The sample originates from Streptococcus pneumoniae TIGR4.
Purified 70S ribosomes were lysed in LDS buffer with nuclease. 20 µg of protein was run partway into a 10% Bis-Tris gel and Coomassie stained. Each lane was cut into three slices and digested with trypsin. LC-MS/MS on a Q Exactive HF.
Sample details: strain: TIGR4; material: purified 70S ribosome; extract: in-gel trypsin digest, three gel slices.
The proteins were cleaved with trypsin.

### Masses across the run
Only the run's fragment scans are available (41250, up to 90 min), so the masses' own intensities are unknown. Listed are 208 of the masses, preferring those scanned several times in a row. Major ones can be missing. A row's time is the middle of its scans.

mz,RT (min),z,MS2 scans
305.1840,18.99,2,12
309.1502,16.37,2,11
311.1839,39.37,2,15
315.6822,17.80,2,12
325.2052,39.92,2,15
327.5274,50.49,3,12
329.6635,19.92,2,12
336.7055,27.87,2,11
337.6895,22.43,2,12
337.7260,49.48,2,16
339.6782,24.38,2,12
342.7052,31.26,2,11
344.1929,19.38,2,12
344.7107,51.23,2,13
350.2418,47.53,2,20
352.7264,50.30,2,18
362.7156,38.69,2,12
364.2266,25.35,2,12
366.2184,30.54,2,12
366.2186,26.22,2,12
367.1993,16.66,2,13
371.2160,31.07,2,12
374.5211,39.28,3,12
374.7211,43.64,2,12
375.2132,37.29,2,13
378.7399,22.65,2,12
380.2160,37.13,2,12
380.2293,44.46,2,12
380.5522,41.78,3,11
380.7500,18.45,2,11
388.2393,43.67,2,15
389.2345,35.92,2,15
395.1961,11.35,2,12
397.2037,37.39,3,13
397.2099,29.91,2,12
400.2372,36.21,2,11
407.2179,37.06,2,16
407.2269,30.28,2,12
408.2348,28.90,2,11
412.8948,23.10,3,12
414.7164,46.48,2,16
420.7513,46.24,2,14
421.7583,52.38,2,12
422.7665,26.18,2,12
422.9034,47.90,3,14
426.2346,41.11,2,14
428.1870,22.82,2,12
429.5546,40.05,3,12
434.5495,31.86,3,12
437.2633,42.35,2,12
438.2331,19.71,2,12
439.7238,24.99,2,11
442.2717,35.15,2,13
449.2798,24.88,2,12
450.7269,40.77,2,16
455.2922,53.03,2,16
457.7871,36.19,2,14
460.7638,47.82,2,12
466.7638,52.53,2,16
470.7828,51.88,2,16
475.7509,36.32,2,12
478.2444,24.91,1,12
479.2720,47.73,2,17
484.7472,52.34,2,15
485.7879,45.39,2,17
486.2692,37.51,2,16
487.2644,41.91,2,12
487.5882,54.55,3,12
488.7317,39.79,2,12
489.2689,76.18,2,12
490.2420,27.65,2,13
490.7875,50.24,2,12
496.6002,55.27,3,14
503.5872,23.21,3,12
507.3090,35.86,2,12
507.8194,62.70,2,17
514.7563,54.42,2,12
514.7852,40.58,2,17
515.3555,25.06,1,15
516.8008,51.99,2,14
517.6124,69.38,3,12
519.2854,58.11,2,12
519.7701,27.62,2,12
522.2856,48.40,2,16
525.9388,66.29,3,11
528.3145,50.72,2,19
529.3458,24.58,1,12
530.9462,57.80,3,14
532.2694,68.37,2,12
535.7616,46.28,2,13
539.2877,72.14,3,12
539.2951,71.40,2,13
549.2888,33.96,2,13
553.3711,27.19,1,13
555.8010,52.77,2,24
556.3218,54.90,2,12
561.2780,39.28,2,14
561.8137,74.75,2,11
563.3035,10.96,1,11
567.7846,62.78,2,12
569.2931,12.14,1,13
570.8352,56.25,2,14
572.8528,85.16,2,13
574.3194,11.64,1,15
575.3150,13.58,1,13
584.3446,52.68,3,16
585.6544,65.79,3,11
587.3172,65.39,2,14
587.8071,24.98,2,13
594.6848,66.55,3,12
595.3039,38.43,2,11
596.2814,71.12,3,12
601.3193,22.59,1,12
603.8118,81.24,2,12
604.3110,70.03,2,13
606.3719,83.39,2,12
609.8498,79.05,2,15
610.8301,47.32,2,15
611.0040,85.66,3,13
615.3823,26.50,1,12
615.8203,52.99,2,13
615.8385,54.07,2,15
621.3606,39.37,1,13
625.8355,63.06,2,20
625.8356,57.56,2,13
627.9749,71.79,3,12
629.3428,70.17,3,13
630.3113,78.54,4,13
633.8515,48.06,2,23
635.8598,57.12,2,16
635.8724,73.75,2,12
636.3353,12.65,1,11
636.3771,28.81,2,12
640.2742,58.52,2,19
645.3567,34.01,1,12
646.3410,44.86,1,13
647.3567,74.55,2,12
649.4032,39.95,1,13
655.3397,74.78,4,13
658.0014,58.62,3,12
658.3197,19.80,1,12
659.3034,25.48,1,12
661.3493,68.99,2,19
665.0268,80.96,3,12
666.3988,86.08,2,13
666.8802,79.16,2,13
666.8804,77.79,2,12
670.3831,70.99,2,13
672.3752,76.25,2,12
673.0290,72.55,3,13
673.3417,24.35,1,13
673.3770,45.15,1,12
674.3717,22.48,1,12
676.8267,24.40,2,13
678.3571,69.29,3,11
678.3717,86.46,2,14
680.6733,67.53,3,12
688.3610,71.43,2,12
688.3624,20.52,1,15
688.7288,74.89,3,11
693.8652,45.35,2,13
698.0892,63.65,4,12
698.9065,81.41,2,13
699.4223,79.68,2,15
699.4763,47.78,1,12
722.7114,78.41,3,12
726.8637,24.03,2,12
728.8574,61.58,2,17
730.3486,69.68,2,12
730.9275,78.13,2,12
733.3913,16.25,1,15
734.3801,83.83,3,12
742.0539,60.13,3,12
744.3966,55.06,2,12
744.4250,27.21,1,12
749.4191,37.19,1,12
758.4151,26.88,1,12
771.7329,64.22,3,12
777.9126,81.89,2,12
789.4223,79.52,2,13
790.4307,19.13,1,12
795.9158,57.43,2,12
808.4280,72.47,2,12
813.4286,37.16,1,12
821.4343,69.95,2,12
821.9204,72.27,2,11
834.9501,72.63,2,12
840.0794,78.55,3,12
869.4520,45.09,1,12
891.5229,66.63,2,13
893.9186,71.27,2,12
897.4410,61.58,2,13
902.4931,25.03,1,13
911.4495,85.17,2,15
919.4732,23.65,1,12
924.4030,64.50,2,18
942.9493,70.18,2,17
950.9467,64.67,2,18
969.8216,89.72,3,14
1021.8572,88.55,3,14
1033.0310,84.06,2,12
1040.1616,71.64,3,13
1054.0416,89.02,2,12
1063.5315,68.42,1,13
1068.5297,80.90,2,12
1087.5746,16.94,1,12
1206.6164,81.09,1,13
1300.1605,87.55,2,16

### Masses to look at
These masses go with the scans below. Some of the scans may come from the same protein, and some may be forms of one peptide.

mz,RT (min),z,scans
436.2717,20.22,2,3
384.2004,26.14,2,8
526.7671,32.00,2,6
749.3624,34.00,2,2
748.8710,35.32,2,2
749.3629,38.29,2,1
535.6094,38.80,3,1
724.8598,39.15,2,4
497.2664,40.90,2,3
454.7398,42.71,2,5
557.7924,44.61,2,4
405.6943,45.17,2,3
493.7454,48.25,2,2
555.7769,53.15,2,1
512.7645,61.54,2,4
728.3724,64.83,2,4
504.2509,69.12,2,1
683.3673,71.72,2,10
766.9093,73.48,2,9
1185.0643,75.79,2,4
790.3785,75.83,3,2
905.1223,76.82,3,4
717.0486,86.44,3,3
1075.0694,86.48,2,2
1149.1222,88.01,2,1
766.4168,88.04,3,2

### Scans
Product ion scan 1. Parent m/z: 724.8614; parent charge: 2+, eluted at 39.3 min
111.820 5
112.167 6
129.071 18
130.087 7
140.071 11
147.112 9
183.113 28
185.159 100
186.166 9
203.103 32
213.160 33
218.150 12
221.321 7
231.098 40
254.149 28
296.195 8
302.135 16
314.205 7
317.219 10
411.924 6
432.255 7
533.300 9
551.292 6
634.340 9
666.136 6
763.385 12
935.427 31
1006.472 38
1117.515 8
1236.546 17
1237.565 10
Best candidate: LVTEAGDETTDVAK
Match confidence: 99%
Protein: Oligopeptide-binding protein AliA (aliA, P35592)
Ions assigned: y10 (1006.472), b2 (213.160), y9 (935.427), y12 (1236.546), internal TEA (302.135), y7 (763.385), y2 (218.150), y3 (317.219), y1 (147.112), y6 (634.340), y5 (533.300), b3-H2O (296.195), y11-H2O (1117.515), y1-NH3 (130.087), b3 (314.205)

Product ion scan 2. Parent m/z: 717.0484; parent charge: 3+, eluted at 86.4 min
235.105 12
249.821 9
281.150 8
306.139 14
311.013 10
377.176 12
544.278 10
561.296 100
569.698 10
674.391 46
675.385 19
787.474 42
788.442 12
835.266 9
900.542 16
Best candidate: YAAAQAWLTDSALIIPTTSR
Match confidence: 90%
Protein: Oligopeptide-binding protein AliA (aliA, P35592)
Ions assigned: y5 (561.296), y6 (674.391), y7 (787.474), y8 (900.542), b3 (306.139), b2 (235.105), b4 (377.176), y5-NH3 (544.278), y5 2+ (281.150)

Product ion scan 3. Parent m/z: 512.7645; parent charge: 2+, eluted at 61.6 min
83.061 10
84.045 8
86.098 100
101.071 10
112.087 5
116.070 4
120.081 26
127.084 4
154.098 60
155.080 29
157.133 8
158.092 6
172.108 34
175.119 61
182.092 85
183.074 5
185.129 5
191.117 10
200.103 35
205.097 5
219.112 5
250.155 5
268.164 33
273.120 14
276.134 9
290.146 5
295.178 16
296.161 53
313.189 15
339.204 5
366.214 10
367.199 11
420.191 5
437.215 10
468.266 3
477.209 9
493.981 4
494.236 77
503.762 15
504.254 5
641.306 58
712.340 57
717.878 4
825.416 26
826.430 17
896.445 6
Best candidate: QAIAFGFDR
Match confidence: 90%
Other candidates: QALAFGFDR, probability 10%
The I/L forms fit the peaks equally well.
Protein: Oligopeptide-binding protein AliA (aliA, P35592)
Ions assigned for the first candidate: L/I immonium (86.098), b2-H2O (182.092), y4 (494.236), y1 (175.119), y5 (641.306), y6 (712.340), b3-NH3 (296.161), b2 (200.103), a2 (172.108), F immonium (120.081), b3-H2O (295.178), b3 (313.189), precursor-H2O 2+ (503.762), y2-NH3 (273.120), b4-NH3 (367.199), y3 (437.215), a1 (101.071), internal AF-CO (191.117), b4-H2O (366.214), y4-NH3 (477.209), internal AFG (276.134), Q-NH3 immonium (84.045), internal AI-CO (157.133), y1-NH3 (158.092), precursor-NH3 2+ (504.254), b2-NH3 (183.074), internal AF (219.112), y2 (290.146), y3-NH3 (420.191), internal AI (185.129), internal FG (205.097), R-NH3 immonium (112.087)

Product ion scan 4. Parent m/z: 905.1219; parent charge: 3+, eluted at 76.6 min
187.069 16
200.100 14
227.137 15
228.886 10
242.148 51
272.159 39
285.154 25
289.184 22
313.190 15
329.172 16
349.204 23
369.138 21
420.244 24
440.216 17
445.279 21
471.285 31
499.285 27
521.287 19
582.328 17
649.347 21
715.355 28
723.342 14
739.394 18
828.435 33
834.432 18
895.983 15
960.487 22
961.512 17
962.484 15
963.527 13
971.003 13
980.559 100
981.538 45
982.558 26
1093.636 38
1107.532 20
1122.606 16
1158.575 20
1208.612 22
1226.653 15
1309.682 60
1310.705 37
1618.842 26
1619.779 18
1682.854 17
Best candidate: SALQAEGVQFPIHLDM[+15.9949]PVDQTATTK
Match confidence: 90%
Protein: Oligopeptide-binding protein AliA (aliA, P35592)
Ions assigned: b3 (272.159), y15-CH4SO (1618.842), y4 (420.244), y3 (349.204), y9 (960.487), y6 (649.347), y10 (1107.532), y5 (521.287), y15 (1682.854)

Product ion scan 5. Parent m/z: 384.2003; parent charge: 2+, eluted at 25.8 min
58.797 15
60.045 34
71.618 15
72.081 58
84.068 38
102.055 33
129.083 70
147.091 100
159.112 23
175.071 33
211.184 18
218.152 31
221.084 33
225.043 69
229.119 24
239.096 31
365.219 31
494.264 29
Best candidate: SSVEFAK
Match confidence: 99%
Protein: Oligopeptide-binding protein AliA (aliA, P35592)
Ions assigned: V immonium (72.081), a1 (60.045), b2 (175.071), E immonium (102.055), y2 (218.152), y3 (365.219), y4 (494.264)

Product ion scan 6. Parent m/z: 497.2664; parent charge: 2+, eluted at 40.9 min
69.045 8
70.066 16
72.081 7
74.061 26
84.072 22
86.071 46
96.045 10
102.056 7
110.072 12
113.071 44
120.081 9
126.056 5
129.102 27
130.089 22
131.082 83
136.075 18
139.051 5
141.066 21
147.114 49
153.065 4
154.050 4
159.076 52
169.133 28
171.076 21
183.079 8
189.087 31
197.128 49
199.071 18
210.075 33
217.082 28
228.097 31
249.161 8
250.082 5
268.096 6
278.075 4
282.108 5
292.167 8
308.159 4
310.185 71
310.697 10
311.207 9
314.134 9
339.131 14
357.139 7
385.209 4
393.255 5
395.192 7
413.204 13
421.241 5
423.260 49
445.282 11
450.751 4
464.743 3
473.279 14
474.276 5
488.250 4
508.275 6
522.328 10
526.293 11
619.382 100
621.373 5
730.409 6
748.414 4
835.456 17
Best candidate: GTSEPVLYK
Match confidence: 99%
Protein: Oligopeptide-binding protein AliA (aliA, P35592)
Ions assigned: y5 (619.382), a2 (131.082), b2 (159.076), internal PV (197.128), y3 (423.260), y1 (147.114), internal TS (189.087), b3-H2O (228.097), internal SE (217.082), internal PV-CO (169.133), y1-H2O (129.102), T immonium (74.061), y1-NH3 (130.089), internal TS-H2O (171.076), b2-H2O (141.066), internal SE-H2O (199.071), Y immonium (136.075), y7 (835.456), P immonium (70.066), internal PVLY (473.279), internal SEPV (413.204), y4 (522.328), internal SEP (314.134), y2-H2O (292.167), V immonium (72.081), E immonium (102.056), b4-H2O (357.139), y6-H2O (730.409)

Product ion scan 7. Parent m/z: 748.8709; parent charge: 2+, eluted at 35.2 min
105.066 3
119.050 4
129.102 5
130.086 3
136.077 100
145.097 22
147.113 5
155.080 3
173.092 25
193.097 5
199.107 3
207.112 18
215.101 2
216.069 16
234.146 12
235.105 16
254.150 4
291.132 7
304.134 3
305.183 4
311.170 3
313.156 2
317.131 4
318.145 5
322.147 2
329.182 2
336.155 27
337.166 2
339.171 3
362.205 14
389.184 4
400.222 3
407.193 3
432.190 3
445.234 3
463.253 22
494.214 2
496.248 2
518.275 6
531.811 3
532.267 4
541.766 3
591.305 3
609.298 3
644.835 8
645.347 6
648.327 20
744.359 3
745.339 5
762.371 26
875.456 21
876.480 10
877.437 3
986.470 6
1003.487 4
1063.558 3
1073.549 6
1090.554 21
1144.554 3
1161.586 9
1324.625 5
Best candidate: TAYASQLNGQTGASK
Match confidence: 99%
Protein: Oligopeptide-binding protein AliA (aliA, P35592)
Ions assigned: Y immonium (136.077), b3 (336.155), y8 (762.371), b2 (173.092), a2 (145.097), y5 (463.253), y11 (1090.554), y9 (875.456), y7 (648.327), y4 (362.205), y2 (234.146), y12 (1161.586), y1-H2O (129.102), y8-NH3 (745.339), y13 (1324.625), y1 (147.113), b3-H2O (318.145), b4-H2O (389.184), y3 (305.183), y5-H2O (445.234), b4 (407.193), y6 (591.305), y8-H2O (744.359), internal ASQL (400.222), y1-NH3 (130.086), b2-H2O (155.080), y12-NH3 (1144.554), internal SQL-H2O (311.170), internal SQL (329.182)

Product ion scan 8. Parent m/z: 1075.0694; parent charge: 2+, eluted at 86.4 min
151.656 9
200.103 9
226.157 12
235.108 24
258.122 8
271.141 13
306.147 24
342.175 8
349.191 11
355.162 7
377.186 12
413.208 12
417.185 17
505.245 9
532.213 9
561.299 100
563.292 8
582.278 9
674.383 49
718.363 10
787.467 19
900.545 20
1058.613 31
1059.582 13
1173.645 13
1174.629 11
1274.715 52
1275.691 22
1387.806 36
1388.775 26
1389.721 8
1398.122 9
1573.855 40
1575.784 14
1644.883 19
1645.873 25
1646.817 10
Same neutral mass as scan 2, at another charge and at about the same time. Recurring here: that scan's b2, b3, y5, y6, y7 and y8.
Best candidate: YAAAQAWLTDSALIIPTTSR
Match confidence: 99%
Protein: Oligopeptide-binding protein AliA (aliA, P35592)
Ions assigned: y5 (561.299), y12 (1274.715), y6 (674.383), y14 (1573.855), y13 (1387.806), y10 (1058.613), y15 isotope (1645.873), b3 (306.147), b2 (235.108), y8 (900.545), y15 (1644.883), y7 (787.467), y11 (1173.645), internal AAQ (271.141), b4 (377.186), b5 (505.245), internal AQ (200.103), internal AAAQ (342.175), internal AW (258.122)

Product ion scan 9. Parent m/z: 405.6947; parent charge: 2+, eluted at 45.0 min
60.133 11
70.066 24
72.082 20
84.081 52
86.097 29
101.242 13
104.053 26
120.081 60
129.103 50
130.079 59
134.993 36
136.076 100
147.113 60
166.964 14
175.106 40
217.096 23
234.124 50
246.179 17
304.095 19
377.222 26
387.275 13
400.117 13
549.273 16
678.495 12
Best candidate: NFGDMVK
Match confidence: 75%
Protein: Oligopeptide-binding protein AliA (aliA, P35592), if the peptide is right
Ions assigned: F immonium (120.081), y1 (147.113), K-NH3 immonium (84.081), y1-H2O (129.103), a2 (234.124), M immonium (104.053), y3 (377.222), V immonium (72.082), internal GDM (304.095), y2 (246.179), y5 (549.273)

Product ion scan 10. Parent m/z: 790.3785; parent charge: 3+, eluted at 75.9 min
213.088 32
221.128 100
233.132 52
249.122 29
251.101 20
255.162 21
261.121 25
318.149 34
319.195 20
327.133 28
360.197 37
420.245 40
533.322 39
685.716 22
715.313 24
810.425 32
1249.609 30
Best candidate: TFSYIYETDPDNLNYLTTAK
Match confidence: 90%
Protein: Oligopeptide-binding protein AliA (aliA, P35592)
Ions assigned: a2 (221.128), y4 (420.245), y5 (533.322), b3-H2O (318.149), y7 (810.425), y11 (1249.609), b2 (249.122), y3 (319.195), internal SY (251.101)

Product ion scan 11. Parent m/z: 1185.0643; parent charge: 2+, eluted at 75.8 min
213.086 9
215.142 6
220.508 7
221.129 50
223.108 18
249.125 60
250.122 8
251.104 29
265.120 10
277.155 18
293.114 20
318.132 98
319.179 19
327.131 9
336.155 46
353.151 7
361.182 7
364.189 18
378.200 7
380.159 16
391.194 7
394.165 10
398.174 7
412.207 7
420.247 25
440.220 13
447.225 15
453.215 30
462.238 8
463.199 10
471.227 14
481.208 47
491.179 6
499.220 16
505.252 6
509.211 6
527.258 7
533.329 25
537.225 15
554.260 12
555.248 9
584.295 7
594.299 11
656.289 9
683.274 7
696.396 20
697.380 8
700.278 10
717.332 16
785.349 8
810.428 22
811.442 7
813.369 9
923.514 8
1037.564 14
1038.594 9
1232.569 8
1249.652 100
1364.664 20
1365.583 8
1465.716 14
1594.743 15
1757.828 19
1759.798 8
The same neutral mass as scan 10, in a different charge state and at about the same time. Shared peaks include that scan's b2, y4, y5 and y7.
Best candidate: TFSYIYETDPDNLNYLTTAK
Match confidence: 99%
Protein: Oligopeptide-binding protein AliA (aliA, P35592)
Ions assigned: y11 (1249.652), b2 (249.125), a2 (221.129), b4-H2O (481.208), b3 (336.155), internal SY (251.104), y5 (533.329), y4 (420.247), y7 (810.428), y6 (696.396), y12 (1364.664), internal YE (293.114), y15 (1757.828), internal SY-CO (223.108), internal SYI (364.189), internal YI (277.155), b4 (499.220), internal FSY-H2O (380.159), y14 (1594.743), y13 (1465.716), a4 (471.227), y9 (1037.564), internal YIY (440.220), internal PDNLN (554.260), b5-H2O (594.299), internal YE-CO (265.120), internal PDN (327.131), internal DP (213.086), y8 (923.514), internal YLT (378.200), internal FSY (398.174)

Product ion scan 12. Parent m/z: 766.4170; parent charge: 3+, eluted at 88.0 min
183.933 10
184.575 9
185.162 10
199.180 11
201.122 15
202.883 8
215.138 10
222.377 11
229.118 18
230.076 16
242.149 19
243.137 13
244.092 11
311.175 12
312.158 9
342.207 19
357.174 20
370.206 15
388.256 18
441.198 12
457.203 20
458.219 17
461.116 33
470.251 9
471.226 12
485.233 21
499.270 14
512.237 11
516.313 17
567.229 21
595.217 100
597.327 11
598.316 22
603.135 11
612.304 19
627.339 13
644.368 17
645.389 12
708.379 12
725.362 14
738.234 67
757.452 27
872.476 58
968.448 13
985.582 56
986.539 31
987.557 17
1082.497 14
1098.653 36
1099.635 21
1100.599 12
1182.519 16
Best candidate: QSLEATLGADNVIIDIQQLQK
Match confidence: 90%
Protein: Oligopeptide-binding protein AliA (aliA, P35592)
Ions assigned: y7 (872.476), y8 (985.582), y9 (1098.653), y6 (757.452), internal DIQQ (485.233), internal DIQ (357.174), internal LGA (242.149), b6-H2O (612.304), y3 (388.256), b4 (458.219), y5 (644.368), y4 (516.313), internal IQQ (370.206), b11-H2O (1082.497), y5-NH3 (627.339), b3-H2O (311.175), b4-NH3 (441.198), b5-NH3 (512.237), internal GAD (244.092), b3-NH3 (312.158)

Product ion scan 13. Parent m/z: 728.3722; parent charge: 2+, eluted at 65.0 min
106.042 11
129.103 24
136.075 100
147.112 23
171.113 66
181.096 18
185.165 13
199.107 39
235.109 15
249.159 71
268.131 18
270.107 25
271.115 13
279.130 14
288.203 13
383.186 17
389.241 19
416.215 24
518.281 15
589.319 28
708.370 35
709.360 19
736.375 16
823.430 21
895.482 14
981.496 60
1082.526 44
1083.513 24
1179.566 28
Best candidate: LYPTSASFAELEK
Match confidence: 99%
Protein: Oligopeptide-binding protein AliA (aliA, P35592)
Ions assigned: Y immonium (136.075), a2 (249.159), internal PT-CO (171.113), y9 (981.496), y10 (1082.526), internal PT (199.107), y11 (1179.566), y5 (589.319), y1-H2O (129.103), y1 (147.112), y7 (823.430), y3 (389.241), internal PT-H2O (181.096), y6 (736.375), internal SF (235.109), y4 (518.281)

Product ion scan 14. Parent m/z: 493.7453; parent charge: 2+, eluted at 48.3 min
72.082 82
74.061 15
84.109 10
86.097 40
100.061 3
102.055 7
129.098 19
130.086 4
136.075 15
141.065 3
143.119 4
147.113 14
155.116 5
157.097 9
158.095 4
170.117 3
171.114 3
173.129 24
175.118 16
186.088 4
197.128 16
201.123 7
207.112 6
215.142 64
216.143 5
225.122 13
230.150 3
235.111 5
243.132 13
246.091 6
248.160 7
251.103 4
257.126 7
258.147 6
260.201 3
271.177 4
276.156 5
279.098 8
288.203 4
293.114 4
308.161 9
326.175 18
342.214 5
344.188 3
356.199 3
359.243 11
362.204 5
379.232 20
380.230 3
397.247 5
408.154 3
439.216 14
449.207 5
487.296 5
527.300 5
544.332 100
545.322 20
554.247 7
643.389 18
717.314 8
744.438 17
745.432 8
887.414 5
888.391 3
Best candidate: VGLYDYEK
Match confidence: 99%
Protein: Oligopeptide-binding protein AliA (aliA, P35592)
Ions assigned: V immonium (72.082), L/I immonium (86.097), Y immonium (136.075), y3 (439.216), y1 (147.113), b2 (157.097), y5 (717.314), E immonium (102.055), y4 (554.247), y2-H2O (258.147), y7 (887.414), internal GLYD (449.207), y2 (276.156), y1-NH3 (130.086)
Likely interfering peptide: ELTVGQAIR [z=2] - y1 (175.118), b2 (243.132), y2 (288.203), y3 (359.243), y4 (487.296), y6 (643.389), y7 (744.438)

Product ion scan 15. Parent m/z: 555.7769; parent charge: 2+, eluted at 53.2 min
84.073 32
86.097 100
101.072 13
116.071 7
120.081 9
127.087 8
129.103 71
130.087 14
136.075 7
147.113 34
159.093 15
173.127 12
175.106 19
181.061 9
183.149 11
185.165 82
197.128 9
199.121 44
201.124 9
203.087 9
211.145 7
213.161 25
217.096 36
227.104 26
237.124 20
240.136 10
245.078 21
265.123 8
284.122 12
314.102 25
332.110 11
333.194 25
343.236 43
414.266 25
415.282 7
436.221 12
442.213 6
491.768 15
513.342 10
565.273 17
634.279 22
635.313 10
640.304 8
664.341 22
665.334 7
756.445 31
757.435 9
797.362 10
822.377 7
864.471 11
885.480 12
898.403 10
Best candidate: LVTYGDEWK
Match confidence: 98%
Protein: Oligopeptide-binding protein AliA (aliA, P35592)
Ions assigned: L/I immonium (86.097), a2 (185.165), y1-H2O (129.103), y1 (147.113), y2 (333.194), b2 (213.161), y5 (634.279), W immonium (159.093), y1-NH3 (130.087), y6 (797.362), y7 (898.403), Y immonium (136.075)

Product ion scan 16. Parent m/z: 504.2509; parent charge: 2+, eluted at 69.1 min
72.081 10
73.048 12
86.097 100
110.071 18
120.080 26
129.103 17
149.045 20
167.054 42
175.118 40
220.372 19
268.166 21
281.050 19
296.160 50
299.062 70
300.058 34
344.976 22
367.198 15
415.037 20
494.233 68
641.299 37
Relative to scan 3, this peptide measures about 17.03 Da lighter. The peaks in common include that scan's y1, y4 and y5. Shifted by that mass: that scan's b3 to 296.160.
Best candidate: [-17.0265]-QAIAFGFDR
Match confidence: 90%
Other candidates: [-17.0265]-QALAFGFDR, probability 10%
The I/L forms fit the peaks equally well.
Protein: Oligopeptide-binding protein AliA (aliA, P35592)
Ions assigned for the first candidate: L/I immonium (86.097), y4 (494.233), b3 (296.160), y1 (175.118), y5 (641.299), F immonium (120.080), a3 (268.166), b4 (367.198)

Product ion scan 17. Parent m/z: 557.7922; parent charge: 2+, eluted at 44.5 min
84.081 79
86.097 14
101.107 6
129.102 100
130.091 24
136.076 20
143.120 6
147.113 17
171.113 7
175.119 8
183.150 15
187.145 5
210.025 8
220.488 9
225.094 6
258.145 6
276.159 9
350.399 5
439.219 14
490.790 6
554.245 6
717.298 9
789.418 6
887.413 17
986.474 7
Against scan 14, this peptide measures about 128.09 Da heavier. The peaks in common include scan 14's y1, y2, y3, y4, y5 and y7.
Best candidate: KVGLYDYEK
Match confidence: 99%
Protein: Oligopeptide-binding protein AliA (aliA, P35592)
Ions assigned: y1-H2O (129.102), K-NH3 immonium (84.081), Y immonium (136.076), y1 (147.113), y7 (887.413), L/I immonium (86.097), y3 (439.219), y5 (717.298), y2 (276.159), y8 (986.474), y4 (554.245), a1 (101.107), y2-H2O (258.145)

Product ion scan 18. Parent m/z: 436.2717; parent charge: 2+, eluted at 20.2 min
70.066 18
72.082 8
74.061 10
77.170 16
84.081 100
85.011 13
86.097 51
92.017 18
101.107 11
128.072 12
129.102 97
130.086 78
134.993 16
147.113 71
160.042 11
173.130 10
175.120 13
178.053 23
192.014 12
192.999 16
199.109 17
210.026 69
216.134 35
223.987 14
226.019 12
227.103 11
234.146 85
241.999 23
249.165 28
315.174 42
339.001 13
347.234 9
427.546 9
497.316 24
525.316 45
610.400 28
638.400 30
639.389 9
Best candidate: TGRPILSK
Match confidence: 99%
Protein: Oligopeptide-binding protein AliA (aliA, P35592)
Ions assigned: K-NH3 immonium (84.081), y1-H2O (129.102), y2 (234.146), y1-NH3 (130.086), y1 (147.113), L/I immonium (86.097), b5 (525.316), y2-H2O (216.134), b6 (638.400), P immonium (70.066), K immonium (101.107), a1 (74.061), y3 (347.234)

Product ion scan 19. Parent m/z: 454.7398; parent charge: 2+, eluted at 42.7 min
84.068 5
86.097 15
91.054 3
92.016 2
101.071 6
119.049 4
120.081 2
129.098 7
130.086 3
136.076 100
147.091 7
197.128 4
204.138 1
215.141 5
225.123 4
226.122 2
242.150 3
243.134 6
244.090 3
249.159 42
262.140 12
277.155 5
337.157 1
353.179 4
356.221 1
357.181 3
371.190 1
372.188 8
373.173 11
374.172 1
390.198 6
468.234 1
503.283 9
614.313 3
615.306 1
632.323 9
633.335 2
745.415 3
Best candidate: YLELQDK
Match confidence: 50%
Other candidates: YLEIQDK, probability 50%
The I/L forms fit the peaks equally well.
Protein: Oligopeptide-binding protein AliA (aliA, P35592)
Ions assigned for the first candidate: Y immonium (136.076), a2 (249.159), L/I immonium (86.097), y2 (262.140), y3-NH3 (373.173), y5 (632.323), y4 (503.283), y3-H2O (372.188), internal LE (243.134), y3 (390.198), Q immonium (101.071), b2 (277.155), internal LE-CO (215.141), internal LE-H2O (225.123), y5-H2O (614.313), y6 (745.415), internal LQ (242.150), y1-NH3 (130.086), internal LEL (356.221), y5-NH3 (615.306), internal ELQ (371.190)

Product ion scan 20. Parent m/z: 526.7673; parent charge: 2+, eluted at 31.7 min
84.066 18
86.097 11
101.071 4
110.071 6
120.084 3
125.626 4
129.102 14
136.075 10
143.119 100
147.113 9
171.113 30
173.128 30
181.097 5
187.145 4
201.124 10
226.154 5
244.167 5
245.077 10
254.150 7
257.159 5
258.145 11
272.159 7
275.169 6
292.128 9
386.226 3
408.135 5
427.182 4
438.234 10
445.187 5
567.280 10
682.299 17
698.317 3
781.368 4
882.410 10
Best candidate: AVTVDEYQK
Match confidence: 99%
Protein: Oligopeptide-binding protein AliA (aliA, P35592)
Ions assigned: a2 (143.119), internal VT-CO (173.128), b2 (171.113), y5 (682.299), y1-H2O (129.102), y2-NH3 (258.145), y3 (438.234), y7 (882.410), internal DE (245.077), y4 (567.280), internal VT (201.124), Y immonium (136.075), internal YQ (292.128), y1 (147.113), b3-H2O (254.150), b3 (272.159), y2 (275.169), a3 (244.167), internal TVDE (445.187), internal DEY (408.135), y2-H2O (257.159), Q immonium (101.071), y6 (781.368)

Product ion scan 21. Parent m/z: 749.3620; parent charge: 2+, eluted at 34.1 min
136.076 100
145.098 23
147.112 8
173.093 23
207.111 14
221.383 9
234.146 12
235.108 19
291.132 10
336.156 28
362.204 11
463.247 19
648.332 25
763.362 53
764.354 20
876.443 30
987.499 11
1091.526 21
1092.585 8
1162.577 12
Best candidate: TAYASQLNGETGASK
Match confidence: 99%
Protein: Oligopeptide-binding protein AliA (aliA, P35592) (or a close relative)
Ions assigned: Y immonium (136.076), y8 (763.362), y9 (876.443), b3 (336.156), a2 (145.098), b2 (173.093), y11 (1091.526), internal AY (235.108), y5 (463.247), internal AY-CO (207.111), y2 (234.146), y12 (1162.577), y4 (362.204), y1 (147.112)

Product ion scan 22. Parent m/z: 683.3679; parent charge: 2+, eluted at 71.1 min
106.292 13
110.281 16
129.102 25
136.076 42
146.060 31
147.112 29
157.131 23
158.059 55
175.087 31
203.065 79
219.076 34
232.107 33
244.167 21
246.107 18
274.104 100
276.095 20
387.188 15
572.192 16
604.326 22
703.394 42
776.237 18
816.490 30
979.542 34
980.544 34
Best candidate: SDALYLVQESIK
Match confidence: 99%
Protein: Oligopeptide-binding protein AliA (aliA, P35592)
Ions assigned: b3 (274.104), b2 (203.065), Y immonium (136.076), y6 (703.394), y8 isotope (980.544), y8 (979.542), y7 (816.490), y1 (147.112), y1-H2O (129.102), y5 (604.326), a3 (246.107), b4 (387.188)

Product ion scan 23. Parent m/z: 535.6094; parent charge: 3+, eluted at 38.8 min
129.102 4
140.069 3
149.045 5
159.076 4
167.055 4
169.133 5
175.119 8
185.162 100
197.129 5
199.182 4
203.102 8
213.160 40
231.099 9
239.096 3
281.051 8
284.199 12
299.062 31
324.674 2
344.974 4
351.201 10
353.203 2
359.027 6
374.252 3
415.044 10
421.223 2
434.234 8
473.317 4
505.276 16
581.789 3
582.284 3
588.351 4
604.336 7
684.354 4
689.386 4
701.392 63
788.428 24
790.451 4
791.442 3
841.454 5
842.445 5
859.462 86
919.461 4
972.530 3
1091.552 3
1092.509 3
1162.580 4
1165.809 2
Against scan 1, the neutral mass is about 156.10 Da heavier. Shared peaks include that scan's b2. Shifted by that mass: that scan's y2 to 374.252 (y3 here), y3 to 473.317 (y4 here), y5 to 689.386 (y6 here), y6 to 790.451 (y7 here), y10 to 1162.580 (y11 here).
Best candidate: LVTEAGDETTDVAKR
Match confidence: 99%
Protein: Oligopeptide-binding protein AliA (aliA, P35592)
Ions assigned: a2 (185.162), b2 (213.160), y1 (175.119), y6 (689.386), y7 (790.451), y4 (473.317), y5 (588.351), y11 (1162.580), y3 (374.252), y10 (1091.552), y11 2+ (581.789)
Likely interfering peptide: VIASPVAGTTR [z=2] - b3 (284.199), y4 (434.234), y5 (505.276), y7 (701.392), y8 (788.428), y9 (859.462)

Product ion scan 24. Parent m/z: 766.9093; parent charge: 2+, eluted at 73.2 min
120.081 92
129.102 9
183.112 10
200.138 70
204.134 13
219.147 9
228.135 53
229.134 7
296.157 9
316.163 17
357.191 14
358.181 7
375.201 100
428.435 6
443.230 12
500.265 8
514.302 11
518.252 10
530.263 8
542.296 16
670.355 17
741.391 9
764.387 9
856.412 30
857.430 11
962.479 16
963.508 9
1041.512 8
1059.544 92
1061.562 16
Best candidate: NLFVPPTFVQADGK
Match confidence: 50%
Other candidates: NIFVPPTFVQADGK, probability 50%
The I/L forms fit the peaks equally well.
Protein: Oligopeptide-binding protein AliA (aliA, P35592)
Ions assigned for the first candidate: b3 (375.201), y10 (1059.544), F immonium (120.081), a2 (200.138), b2 (228.135), internal PPTFVQ (670.355), internal PPTFV (542.296), y9 (962.479), b3-H2O (357.191), y2 (204.134), internal PPTF (443.230), y5 (518.252), y7 (764.387), y1-H2O (129.102), internal PPT (296.157), b3-NH3 (358.181)

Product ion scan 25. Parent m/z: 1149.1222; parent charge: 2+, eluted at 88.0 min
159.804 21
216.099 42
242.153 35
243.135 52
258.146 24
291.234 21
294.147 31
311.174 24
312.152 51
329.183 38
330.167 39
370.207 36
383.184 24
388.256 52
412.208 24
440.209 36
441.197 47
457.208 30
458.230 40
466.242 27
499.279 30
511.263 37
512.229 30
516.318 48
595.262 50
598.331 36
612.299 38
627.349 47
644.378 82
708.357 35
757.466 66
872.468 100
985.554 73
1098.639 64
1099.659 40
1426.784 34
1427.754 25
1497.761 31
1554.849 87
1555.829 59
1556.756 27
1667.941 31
Same neutral mass as scan 12, in a different charge state and at about the same time. Recurring here: scan 12's b4, y3, y4, y5, y6, y7 and y9.
Best candidate: QSLEATLGADNVIIDIQQLQK
Match confidence: 99%
Protein: Oligopeptide-binding protein AliA (aliA, P35592)
Ions assigned: y7 (872.468), y14 (1554.849), y5 (644.378), y8 (985.554), y6 (757.466), y9 (1098.639), internal LE (243.135), y3 (388.256), b3-NH3 (312.152), y4 (516.318), b4-NH3 (441.197), y5-NH3 (627.349), b2 (216.099), b4 (458.230), internal SLE (330.167), b3 (329.183), b6-H2O (612.299), b4-H2O (440.209), internal IQQ (370.207), y12 (1426.784), y15 (1667.941), y4-NH3 (499.279), b5-NH3 (512.229), b3-H2O (311.174), y2-NH3 (258.146)

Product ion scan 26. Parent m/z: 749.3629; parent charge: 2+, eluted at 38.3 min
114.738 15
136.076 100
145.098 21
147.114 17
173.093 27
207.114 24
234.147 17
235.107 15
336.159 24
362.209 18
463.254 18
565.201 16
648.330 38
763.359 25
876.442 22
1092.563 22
The same precursor as scan 21, but 4 min later. Shared peaks include scan 21's b2, b3, y1, y2, y4, y5, y8 and y9.
Best candidate: TAYASQLNGETGASK
Match confidence: 99%
Protein: Oligopeptide-binding protein AliA (aliA, P35592) (or a close relative)
Ions assigned: Y immonium (136.076), b2 (173.093), y8 (763.359), b3 (336.159), internal AY-CO (207.114), y9 (876.442), a2 (145.098), y5 (463.254), y4 (362.209), y1 (147.114), y2 (234.147), internal AY (235.107)

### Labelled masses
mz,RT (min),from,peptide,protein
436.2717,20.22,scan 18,TGRPILSK,aliA
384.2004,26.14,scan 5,SSVEFAK,aliA
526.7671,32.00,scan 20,AVTVDEYQK,aliA
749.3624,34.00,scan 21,TAYASQLNGETGASK,aliA (or a close relative)
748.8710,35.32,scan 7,TAYASQLNGQTGASK,aliA
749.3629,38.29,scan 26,TAYASQLNGETGASK,aliA (or a close relative)
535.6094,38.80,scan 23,LVTEAGDETTDVAKR,aliA
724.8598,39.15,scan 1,LVTEAGDETTDVAK,aliA
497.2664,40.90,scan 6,GTSEPVLYK,aliA
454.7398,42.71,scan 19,YLELQDK (I or L uncertain),aliA
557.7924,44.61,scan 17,KVGLYDYEK,aliA
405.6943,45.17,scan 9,NFGDMVK (uncertain),"aliA, if the peptide is right"
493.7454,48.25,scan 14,VGLYDYEK,aliA
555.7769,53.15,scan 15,LVTYGDEWK,aliA
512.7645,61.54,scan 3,QAIAFGFDR,aliA
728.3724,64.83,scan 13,LYPTSASFAELEK,aliA
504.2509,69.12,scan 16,[-17.0265]-QAIAFGFDR,aliA
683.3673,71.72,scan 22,SDALYLVQESIK,aliA
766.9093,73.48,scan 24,NLFVPPTFVQADGK (I or L uncertain),aliA
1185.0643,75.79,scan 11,TFSYIYETDPDNLNYLTTAK,aliA
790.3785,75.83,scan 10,TFSYIYETDPDNLNYLTTAK,aliA
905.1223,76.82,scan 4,SALQAEGVQFPIHLDM[+15.9949]PVDQTATTK,aliA
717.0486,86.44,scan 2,YAAAQAWLTDSALIIPTTSR,aliA
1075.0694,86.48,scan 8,YAAAQAWLTDSALIIPTTSR,aliA
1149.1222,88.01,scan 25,QSLEATLGADNVIIDIQQLQK,aliA
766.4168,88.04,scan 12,QSLEATLGADNVIIDIQQLQK,aliA

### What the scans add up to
- Scans 1, 2, 3, 4, 5, 6, 7, 8, 10, 11, 12, 13, 14, 15, 16, 17, 18, 19, 20, 21, 22, 23, 24, 25 and 26: 20 peptides of Oligopeptide-binding protein AliA (aliA, P35592). These scans cover residues 35-54, 132-143, 228-234, 276-288, 340-363, 367-380, 390-398, 424-448, 457-477, 542-565, 569-596 and 611-635 of its 660 residues. 1 of the peptides could also come from a close relative. Scan 9 may belong here too.